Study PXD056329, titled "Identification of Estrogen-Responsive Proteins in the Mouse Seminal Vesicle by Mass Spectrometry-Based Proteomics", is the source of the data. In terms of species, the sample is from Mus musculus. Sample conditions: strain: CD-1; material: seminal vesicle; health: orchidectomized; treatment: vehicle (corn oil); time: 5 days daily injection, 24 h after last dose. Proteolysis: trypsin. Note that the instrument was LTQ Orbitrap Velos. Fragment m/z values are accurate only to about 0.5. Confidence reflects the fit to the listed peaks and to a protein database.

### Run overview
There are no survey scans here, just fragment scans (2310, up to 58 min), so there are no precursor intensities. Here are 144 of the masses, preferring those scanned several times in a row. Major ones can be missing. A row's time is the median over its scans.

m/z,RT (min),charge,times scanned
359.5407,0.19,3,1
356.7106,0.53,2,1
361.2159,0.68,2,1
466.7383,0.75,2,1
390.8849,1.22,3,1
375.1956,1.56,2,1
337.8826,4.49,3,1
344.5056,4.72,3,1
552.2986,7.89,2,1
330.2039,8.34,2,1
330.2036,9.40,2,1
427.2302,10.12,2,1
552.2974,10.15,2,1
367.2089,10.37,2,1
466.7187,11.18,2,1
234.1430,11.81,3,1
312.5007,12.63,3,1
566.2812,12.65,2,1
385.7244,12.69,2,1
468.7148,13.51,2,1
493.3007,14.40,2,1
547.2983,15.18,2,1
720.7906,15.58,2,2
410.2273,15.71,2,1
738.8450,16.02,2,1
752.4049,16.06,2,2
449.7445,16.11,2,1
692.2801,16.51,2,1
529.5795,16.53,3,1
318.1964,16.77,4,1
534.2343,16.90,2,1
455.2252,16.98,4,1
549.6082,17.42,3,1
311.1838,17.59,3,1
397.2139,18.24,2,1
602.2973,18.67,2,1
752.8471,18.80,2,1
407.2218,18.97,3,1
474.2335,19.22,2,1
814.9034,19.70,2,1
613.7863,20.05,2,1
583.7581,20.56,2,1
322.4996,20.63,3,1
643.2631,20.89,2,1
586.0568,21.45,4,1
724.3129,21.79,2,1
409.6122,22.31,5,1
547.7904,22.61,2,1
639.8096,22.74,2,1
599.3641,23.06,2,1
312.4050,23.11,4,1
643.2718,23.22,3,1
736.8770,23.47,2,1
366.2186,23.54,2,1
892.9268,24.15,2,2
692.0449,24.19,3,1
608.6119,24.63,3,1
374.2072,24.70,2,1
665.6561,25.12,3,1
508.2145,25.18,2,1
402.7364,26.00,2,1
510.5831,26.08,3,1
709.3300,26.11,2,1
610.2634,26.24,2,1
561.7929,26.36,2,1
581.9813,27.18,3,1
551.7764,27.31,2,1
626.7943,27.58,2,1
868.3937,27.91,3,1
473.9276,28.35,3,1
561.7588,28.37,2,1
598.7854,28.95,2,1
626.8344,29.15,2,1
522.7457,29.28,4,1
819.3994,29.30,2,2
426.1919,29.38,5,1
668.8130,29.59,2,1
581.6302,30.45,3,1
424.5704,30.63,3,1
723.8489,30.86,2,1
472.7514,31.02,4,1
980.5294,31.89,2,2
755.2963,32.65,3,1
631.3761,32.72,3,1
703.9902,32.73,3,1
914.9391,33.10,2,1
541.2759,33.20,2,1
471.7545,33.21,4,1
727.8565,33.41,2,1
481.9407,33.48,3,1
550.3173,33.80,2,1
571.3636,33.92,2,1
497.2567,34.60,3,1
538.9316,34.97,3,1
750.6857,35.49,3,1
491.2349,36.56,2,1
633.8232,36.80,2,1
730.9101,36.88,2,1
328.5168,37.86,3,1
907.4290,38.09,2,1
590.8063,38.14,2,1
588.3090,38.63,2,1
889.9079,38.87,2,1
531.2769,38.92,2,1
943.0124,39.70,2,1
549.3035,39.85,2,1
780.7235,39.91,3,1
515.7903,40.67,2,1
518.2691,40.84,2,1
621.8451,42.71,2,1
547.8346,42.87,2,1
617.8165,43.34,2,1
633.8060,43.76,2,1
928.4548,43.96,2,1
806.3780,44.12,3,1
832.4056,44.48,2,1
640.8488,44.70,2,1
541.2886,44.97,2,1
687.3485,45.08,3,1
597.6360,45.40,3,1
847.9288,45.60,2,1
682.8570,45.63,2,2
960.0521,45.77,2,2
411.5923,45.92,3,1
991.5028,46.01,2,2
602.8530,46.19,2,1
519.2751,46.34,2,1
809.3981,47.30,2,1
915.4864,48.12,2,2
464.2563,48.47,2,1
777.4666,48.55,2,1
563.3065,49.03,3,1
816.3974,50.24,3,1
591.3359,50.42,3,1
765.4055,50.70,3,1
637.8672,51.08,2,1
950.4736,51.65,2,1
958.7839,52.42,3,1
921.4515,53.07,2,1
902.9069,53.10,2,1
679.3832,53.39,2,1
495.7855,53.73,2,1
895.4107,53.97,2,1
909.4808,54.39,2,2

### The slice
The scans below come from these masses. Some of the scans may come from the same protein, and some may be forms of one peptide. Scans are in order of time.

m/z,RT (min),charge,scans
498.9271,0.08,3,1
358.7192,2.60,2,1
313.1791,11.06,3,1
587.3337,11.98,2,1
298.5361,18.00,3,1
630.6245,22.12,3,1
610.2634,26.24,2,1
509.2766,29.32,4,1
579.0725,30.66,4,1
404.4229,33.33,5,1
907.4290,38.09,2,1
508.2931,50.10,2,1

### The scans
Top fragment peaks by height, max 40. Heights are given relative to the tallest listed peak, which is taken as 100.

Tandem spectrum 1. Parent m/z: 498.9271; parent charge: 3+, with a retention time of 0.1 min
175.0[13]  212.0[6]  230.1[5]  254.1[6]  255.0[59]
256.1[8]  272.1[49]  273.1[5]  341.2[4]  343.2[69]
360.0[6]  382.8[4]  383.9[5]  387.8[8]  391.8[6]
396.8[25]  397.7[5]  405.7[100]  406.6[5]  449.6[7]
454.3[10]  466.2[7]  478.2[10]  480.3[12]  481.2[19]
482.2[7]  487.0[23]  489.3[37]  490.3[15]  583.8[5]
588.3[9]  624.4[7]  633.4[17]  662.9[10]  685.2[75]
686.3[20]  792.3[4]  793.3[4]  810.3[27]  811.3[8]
Fragment assignments: 175.0 -> y1 +R | 360.0 -> y3 +NA | 489.3 -> y4 +E | 588.3 -> y5 +V | 685.2 -> y6 +P | 343.2 -> y6^2 | 583.8 -> y10^2 | 633.4 -> y11^2 +V | 230.1 -> b2 +TK | 466.2 -> b4 +VH | 341.2 -> b6^2 +NT | 810.3 -> b7 +E | 405.7 -> b7^2 | 454.3 -> b8^2 +P | 212.0 -> b2-H2O | 792.3 -> b7-H2O | 396.8 -> b7-H2O^2 | 490.3 -> y4 13C | 686.3 -> y6 13C | 811.3 -> b7 13C
Best hit: TKVHNTEPVENAR, probability 0.99
From: Nucleobindin-2 (Nucb2, P81117)

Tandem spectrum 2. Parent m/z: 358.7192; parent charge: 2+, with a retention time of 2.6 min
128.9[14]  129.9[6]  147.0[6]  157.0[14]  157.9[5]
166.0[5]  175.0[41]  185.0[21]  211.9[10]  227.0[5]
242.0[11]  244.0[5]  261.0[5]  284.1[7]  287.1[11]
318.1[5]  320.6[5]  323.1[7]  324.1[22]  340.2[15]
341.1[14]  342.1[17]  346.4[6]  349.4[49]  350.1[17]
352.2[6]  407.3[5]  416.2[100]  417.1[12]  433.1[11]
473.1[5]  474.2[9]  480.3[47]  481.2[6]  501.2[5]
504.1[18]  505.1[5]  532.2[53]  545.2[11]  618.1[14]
Fragment assignments: nothing assigned
Best hit: no peptide assigned

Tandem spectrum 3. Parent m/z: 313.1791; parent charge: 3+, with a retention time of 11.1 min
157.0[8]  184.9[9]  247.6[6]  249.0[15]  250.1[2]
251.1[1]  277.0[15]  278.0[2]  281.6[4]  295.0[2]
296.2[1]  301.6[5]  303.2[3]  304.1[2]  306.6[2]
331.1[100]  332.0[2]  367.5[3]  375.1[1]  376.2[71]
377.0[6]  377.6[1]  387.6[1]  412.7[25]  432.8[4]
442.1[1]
Fragment assignments: 331.1 -> y2 +RR | 281.6 -> y5^2 +SSG | 412.7 -> y7^2 +YV | 277.0 -> b2 +LY | 376.2 -> b3 +V | 249.0 -> a2 | 377.0 -> b3 13C
Best hit: LYVSSGRR, probability 0.75; or none of these, probability 0.25
From: Hemopexin (Hpx, Q91X72), if the peptide is right

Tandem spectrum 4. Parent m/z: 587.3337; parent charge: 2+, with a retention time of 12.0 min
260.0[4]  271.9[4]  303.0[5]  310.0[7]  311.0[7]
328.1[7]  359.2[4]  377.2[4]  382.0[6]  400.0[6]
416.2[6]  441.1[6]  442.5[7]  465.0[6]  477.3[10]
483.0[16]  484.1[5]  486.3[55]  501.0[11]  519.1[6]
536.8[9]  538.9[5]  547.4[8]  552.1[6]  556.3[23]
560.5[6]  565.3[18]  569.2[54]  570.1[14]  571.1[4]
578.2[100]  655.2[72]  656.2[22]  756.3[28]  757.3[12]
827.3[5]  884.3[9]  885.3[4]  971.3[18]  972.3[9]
Fragment assignments: 303.0 -> y2 +RK | 416.2 -> y3 +I | 655.2 -> y6 +PAA | 328.1 -> y6^2 | 756.3 -> y7 +T | 827.3 -> y8 +A | 884.3 -> y9 +G | 971.3 -> y10 +S | 486.3 -> y10^2 | 536.8 -> y11^2 +T | 519.1 -> b6 | 477.3 -> y10-H2O^2 | 271.9 -> b3-H2O | 400.0 -> b5-H2O | 501.0 -> b6-H2O | 578.2 -> precursor-H2O^2 | 656.2 -> y6 13C | 757.3 -> y7 13C | 885.3 -> y9 13C | 972.3 -> y10 13C
Best hit: TTSGATPAAIRK, probability 0.99
From: a variant or close relative of Macrophage-capping protein (Capg, P24452)

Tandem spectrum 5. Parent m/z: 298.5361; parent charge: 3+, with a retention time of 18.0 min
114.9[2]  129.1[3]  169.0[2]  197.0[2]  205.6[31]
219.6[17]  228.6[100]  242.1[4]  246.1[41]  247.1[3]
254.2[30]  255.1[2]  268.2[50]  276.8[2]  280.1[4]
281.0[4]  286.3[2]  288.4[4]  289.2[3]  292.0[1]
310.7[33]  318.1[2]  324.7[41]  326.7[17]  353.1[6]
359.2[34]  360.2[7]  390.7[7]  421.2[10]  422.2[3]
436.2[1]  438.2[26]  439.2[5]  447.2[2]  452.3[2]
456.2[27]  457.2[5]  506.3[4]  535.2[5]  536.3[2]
Fragment assignments: 246.1 -> y2 +AR | 359.2 -> y3 +I | 456.2 -> y4 +P | 228.6 -> y4^2 | 326.7 -> y6^2 +PV | 390.7 -> y7^2 +K | 242.1 -> b2 +LK | 438.2 -> b4 +PV | 219.6 -> b4^2 | 535.2 -> b5 +P | 268.2 -> b5^2 | 324.7 -> b6^2 +I | 421.2 -> b4-NH3 | 422.2 -> b4-NH3 13C | 457.2 -> y4 13C | 536.3 -> b5 13C
Best hit: LKPVPIAR, probability 0.99
From: Macrophage-capping protein (Capg, P24452)

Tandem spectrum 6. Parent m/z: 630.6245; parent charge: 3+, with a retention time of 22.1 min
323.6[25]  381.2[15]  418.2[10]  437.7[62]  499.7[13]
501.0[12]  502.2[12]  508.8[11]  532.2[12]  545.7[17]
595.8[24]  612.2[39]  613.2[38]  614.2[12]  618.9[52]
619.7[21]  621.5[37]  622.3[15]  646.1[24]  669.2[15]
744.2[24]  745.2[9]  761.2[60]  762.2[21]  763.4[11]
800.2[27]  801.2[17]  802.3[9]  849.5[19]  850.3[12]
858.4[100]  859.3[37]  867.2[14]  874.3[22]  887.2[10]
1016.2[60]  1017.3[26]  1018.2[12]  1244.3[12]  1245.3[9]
Fragment assignments: 418.2 -> y3 +KDR | 532.2 -> y4 +N | 646.1 -> y5 +N | 323.6 -> y5^2 | 761.2 -> y6 +D | 381.2 -> y6^2 | 874.3 -> y7 +I | 437.7 -> y7^2 | 545.7 -> y9^2 +SE | 618.9 -> y10^2 +M[Oxidation] | 669.2 -> y11^2 +V | 800.2 -> b6 | 887.2 -> b7 +S | 1016.2 -> b8 +E | 508.8 -> b8^2 | 1244.3 -> b10 +ID | 858.4 -> b14^2 | 744.2 -> y6-NH3 | 499.7 -> b8-H2O^2 | 745.2 -> y6-NH3 13C | 762.2 -> y6 13C | 801.2 -> b6 13C | 1017.3 -> b8 13C | 1245.3 -> b10 13C
Best hit: MREHVM[Oxidation]SEIDNNKDR, probability 0.80; or M[Oxidation]REHVMSEIDNNKDR, probability 0.15
The doubt is over which residue is modified.
From: Nucleobindin-2 (Nucb2, P81117)

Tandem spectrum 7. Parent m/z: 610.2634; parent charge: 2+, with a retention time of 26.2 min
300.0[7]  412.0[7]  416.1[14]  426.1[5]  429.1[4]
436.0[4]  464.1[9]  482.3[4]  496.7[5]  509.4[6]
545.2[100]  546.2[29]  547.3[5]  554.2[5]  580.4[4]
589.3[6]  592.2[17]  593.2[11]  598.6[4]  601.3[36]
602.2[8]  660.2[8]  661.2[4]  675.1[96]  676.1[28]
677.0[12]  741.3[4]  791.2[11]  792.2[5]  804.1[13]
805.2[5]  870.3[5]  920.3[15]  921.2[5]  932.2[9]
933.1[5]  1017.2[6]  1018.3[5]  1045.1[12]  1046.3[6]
Fragment assignments: 675.1 -> y6 | 804.1 -> y7 +E | 416.1 -> b4 | 545.2 -> b5 +E | 1045.1 -> b10 | 1017.2 -> a10 | 601.3 -> precursor-H2O^2 | 676.1 -> y6 13C | 805.2 -> y7 13C | 1046.3 -> b10 13C
Best hit: QEGTEEQEGGR, probability 0.90
From: Tyrosine-protein phosphatase non-receptor type 21 (Ptpn21, Q62136)

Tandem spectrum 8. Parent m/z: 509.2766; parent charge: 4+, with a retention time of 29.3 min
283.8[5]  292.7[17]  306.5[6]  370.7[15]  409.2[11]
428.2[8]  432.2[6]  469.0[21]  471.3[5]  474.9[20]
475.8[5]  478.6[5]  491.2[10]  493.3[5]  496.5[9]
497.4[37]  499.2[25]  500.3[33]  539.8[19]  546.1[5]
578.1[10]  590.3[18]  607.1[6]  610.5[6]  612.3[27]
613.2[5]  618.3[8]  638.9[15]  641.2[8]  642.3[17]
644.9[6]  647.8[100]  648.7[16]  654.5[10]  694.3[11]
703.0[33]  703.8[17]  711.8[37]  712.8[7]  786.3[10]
Fragment assignments: 539.8 -> y9^2 | 590.3 -> y10^2 +T | 647.8 -> y11^2 +D | 711.8 -> y12^2 +Q | 428.2 -> b4 | 499.2 -> b5 +A | 612.3 -> b6 +L | 370.7 -> b7^2 +Q | 703.0 -> y12-H2O^2 | 613.2 -> b6 13C
Best hit: AKLDALQDTGM[Oxidation]NHHLLLK, probability 0.90
From: Nucleobindin-2 (Nucb2, P81117)

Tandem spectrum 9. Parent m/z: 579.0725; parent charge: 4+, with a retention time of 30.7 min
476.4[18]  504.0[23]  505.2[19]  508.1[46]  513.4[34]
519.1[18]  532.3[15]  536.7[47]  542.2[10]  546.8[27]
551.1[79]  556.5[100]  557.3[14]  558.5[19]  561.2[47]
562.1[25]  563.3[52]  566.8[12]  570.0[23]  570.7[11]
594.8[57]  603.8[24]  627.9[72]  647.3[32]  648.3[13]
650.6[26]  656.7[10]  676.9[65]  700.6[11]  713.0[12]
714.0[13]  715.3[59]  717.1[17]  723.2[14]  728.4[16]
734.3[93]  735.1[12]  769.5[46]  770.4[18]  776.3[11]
Fragment assignments: 647.3 -> y7 | 776.3 -> y8 +E | 542.2 -> y11^2 +LGH | 714.0 -> y14^2 +PM[Oxidation]V | 594.8 -> y17^3 +VKK | 627.9 -> y18^3 +V | 676.9 -> y19^3 +F | 715.3 -> y20^3 +D | 734.3 -> y21^3 +G | 532.3 -> b5 | 769.5 -> b14^2 | 556.5 -> b15^3 +E | 648.3 -> y7 13C
Best hit: IGDFVVKKPM[Oxidation]VLGHEAAGTVTK, probability 0.99
From: Sorbitol dehydrogenase (Sord, Q64442)

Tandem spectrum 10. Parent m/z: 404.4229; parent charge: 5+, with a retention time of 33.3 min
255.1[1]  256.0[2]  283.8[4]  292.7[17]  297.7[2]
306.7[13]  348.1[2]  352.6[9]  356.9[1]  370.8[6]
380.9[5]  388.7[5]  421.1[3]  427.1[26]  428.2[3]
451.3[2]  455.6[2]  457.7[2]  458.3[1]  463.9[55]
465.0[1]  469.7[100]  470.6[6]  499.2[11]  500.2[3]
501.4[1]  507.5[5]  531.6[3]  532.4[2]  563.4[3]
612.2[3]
Fragment assignments: 427.1 -> y11^3 | 499.2 -> b5 | 612.2 -> b6 +L | 306.7 -> b6^2 | 469.7 -> y12^3 or b9-H2O^2 | 500.2 -> b5 13C
Best hit: AKLDALQDTGMNHHLLLK, probability 0.90
From: Nucleobindin-2 (Nucb2, P81117)

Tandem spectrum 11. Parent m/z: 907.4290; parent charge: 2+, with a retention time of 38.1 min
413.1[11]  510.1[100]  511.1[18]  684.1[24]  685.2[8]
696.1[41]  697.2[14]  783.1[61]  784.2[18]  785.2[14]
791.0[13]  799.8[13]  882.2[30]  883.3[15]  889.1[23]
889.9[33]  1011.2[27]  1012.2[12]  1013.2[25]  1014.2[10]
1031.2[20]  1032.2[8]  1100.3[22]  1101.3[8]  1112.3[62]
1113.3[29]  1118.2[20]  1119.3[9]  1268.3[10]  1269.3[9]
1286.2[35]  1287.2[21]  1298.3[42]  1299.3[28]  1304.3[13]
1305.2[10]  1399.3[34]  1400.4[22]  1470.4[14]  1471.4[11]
Fragment assignments: 413.1 -> y3 +HEK | 510.1 -> y4 +P | 696.1 -> y5 +W | 783.1 -> y6 +S | 882.2 -> y7 +V | 1011.2 -> y8 +E | 1112.3 -> y9 +T | 1298.3 -> y10 +W | 1399.3 -> y11 +T | 1470.4 -> y12 +A | 799.8 -> y13^2 +Q | 1031.2 -> b10 | 1118.2 -> b11 +S | 1304.3 -> b12 +W | 684.1 -> b7-H2O | 1013.2 -> b10-H2O | 1100.3 -> b11-H2O | 511.1 -> y4 13C | 685.2 -> b7-H2O 13C | 697.2 -> y5 13C | 784.2 -> y6 13C | 883.3 -> y7 13C | 1012.2 -> y8 13C | 1032.2 -> b10 13C | 1113.3 -> y9 13C | 1119.3 -> b11 13C | 1299.3 -> y10 13C | 1305.2 -> b12 13C | 1400.4 -> y11 13C | 1471.4 -> y12 13C
Best hit: SGAQATWTEVSWPHEK, probability 0.99
From: Hemopexin (Hpx, Q91X72)

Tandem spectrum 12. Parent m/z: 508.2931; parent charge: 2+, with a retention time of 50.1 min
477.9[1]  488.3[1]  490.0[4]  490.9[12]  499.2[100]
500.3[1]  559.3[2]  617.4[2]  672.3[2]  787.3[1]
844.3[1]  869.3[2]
Fragment assignments: 499.2 -> precursor-H2O^2
Best hit: EVDKQGIVK, probability 0.90
From: Xin actin-binding repeat-containing protein 2 (Xirp2, Q4U4S6)

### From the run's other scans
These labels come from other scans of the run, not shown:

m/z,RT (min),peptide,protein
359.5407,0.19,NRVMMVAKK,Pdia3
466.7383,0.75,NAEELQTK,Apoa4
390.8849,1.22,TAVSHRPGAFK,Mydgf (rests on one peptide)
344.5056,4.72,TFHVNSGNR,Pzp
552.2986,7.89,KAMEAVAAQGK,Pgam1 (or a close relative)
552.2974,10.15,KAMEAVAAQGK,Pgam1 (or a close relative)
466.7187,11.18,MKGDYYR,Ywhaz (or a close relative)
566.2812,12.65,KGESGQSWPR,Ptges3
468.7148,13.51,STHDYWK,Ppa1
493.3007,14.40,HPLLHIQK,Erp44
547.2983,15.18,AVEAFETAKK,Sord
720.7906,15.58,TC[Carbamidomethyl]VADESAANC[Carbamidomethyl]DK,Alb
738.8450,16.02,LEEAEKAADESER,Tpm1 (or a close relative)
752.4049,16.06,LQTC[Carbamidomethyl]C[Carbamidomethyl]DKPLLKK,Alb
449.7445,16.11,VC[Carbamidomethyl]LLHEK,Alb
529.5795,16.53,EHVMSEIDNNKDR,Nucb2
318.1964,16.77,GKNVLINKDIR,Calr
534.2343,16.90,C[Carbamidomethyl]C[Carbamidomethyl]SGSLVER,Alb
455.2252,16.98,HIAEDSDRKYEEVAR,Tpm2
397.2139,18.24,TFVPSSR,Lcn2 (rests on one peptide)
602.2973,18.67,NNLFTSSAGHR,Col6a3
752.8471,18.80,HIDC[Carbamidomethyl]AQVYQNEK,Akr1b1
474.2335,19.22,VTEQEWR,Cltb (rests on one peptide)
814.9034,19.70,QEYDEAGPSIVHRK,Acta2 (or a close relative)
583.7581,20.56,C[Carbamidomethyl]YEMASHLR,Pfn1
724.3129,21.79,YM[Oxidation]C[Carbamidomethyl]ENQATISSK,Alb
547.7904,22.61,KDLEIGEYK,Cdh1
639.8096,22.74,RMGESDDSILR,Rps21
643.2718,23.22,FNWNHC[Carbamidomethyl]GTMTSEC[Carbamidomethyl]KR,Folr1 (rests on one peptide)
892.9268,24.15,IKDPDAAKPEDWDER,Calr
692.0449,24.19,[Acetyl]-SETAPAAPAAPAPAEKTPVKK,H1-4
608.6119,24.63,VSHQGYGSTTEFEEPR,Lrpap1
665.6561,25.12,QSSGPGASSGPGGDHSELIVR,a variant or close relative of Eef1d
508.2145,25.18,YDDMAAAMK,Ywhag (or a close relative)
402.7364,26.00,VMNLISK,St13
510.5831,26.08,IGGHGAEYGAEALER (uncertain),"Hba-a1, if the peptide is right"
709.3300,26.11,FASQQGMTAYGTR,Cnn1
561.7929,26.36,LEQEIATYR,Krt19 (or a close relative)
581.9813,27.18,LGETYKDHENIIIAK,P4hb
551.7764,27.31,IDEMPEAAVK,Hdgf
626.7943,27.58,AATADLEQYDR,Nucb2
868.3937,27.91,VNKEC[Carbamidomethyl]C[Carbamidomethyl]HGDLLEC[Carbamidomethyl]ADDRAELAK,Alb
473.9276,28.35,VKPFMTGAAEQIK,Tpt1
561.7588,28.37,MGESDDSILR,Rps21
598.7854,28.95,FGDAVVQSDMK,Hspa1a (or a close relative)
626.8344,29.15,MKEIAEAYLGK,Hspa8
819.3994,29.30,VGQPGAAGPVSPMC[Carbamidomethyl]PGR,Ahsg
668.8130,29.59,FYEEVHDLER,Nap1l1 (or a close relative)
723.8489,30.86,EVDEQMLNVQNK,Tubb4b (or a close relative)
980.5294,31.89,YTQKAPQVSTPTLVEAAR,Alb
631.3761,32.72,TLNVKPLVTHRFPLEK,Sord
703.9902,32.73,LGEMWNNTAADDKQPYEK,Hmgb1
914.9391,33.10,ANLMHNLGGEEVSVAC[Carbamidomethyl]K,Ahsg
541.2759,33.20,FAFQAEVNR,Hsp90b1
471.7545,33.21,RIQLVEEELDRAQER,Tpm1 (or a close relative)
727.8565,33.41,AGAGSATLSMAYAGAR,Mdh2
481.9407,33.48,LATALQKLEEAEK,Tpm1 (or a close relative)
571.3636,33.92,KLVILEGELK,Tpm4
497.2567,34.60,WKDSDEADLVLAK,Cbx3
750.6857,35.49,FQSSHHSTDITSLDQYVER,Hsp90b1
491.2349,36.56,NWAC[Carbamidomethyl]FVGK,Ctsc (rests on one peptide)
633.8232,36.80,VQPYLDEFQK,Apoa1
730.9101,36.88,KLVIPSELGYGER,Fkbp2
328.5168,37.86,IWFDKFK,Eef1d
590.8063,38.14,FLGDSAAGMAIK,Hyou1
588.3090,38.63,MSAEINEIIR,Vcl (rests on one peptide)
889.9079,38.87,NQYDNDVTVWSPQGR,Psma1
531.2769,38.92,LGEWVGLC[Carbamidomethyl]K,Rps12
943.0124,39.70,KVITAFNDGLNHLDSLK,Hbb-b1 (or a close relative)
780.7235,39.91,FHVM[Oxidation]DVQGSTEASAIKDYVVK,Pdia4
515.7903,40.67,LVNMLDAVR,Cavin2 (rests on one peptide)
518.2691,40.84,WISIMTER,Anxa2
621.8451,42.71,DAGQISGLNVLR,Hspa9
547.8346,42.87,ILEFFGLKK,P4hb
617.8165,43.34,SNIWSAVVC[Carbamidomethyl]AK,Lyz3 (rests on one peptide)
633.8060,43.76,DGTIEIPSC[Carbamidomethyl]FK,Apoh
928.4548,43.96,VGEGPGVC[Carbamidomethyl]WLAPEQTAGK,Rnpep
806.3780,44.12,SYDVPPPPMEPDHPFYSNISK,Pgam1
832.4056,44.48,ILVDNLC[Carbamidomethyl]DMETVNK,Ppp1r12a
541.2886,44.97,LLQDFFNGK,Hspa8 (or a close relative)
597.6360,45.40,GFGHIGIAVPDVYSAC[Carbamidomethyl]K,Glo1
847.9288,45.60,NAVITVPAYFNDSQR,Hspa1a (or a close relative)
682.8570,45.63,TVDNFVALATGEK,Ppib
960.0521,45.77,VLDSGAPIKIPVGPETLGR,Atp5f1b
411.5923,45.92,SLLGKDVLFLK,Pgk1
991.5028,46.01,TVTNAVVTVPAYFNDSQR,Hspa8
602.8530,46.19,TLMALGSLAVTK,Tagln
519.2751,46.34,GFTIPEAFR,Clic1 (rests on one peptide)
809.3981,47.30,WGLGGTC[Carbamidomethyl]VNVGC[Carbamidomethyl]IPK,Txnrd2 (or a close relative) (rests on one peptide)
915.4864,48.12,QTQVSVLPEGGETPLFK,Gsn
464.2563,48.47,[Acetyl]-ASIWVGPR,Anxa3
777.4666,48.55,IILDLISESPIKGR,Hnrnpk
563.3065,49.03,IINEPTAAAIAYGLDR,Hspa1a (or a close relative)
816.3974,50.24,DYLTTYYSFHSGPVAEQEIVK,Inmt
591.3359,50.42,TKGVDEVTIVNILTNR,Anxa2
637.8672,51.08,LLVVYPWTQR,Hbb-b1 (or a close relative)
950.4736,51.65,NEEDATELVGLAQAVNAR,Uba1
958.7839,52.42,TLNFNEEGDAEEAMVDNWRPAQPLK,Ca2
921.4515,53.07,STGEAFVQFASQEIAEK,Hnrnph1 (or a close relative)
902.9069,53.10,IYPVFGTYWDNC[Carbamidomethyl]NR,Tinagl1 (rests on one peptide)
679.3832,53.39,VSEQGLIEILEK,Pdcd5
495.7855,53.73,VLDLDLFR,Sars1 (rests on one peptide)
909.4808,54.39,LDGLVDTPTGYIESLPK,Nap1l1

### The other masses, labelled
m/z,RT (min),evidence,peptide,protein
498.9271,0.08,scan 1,TKVHNTEPVENAR,Nucb2
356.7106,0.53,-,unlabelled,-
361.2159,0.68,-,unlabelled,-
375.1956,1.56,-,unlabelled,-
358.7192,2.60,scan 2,unlabelled,-
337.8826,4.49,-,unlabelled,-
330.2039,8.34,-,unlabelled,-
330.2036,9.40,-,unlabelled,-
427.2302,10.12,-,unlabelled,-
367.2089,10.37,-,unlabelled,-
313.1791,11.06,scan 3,LYVSSGRR (uncertain),"Hpx, if the peptide is right"
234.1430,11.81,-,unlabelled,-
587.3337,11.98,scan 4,TTSGATPAAIRK,a variant or close relative of Capg
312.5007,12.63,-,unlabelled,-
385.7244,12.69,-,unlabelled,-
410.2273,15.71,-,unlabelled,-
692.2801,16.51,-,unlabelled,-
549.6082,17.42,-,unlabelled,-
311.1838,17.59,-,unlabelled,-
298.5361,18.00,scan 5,LKPVPIAR,Capg
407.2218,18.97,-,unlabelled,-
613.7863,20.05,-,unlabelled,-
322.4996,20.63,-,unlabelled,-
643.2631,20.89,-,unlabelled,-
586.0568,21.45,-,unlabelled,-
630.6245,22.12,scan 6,MREHVM[Oxidation]SEIDNNKDR (site uncertain),Nucb2
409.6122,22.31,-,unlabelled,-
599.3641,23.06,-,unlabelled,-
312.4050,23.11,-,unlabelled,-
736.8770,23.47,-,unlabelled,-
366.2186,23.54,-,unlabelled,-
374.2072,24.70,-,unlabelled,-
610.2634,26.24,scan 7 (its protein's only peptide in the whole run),QEGTEEQEGGR,Ptpn21 (rests on one peptide)
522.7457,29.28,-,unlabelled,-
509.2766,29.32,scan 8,AKLDALQDTGM[Oxidation]NHHLLLK,Nucb2
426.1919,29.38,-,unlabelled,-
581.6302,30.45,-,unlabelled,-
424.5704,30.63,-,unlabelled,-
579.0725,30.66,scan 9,IGDFVVKKPM[Oxidation]VLGHEAAGTVTK,Sord
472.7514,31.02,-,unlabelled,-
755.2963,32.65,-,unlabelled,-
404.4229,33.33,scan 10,AKLDALQDTGMNHHLLLK,Nucb2
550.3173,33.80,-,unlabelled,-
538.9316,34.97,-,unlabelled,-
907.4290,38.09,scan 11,SGAQATWTEVSWPHEK,Hpx
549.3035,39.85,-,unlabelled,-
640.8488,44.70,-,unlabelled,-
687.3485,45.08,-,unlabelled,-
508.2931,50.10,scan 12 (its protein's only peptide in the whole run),EVDKQGIVK,Xirp2 (rests on one peptide)
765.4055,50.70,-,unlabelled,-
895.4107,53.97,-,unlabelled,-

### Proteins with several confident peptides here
- Scans 1, 6, 8 and 10: 3 peptides of Nucleobindin-2 (Nucb2, P81117). These scans cover residues 32-44, 120-137 and 297-311 of its 420 residues.
- Scans 4 and 5: 2 peptides of Macrophage-capping protein (Capg, P24452) or of its close relatives.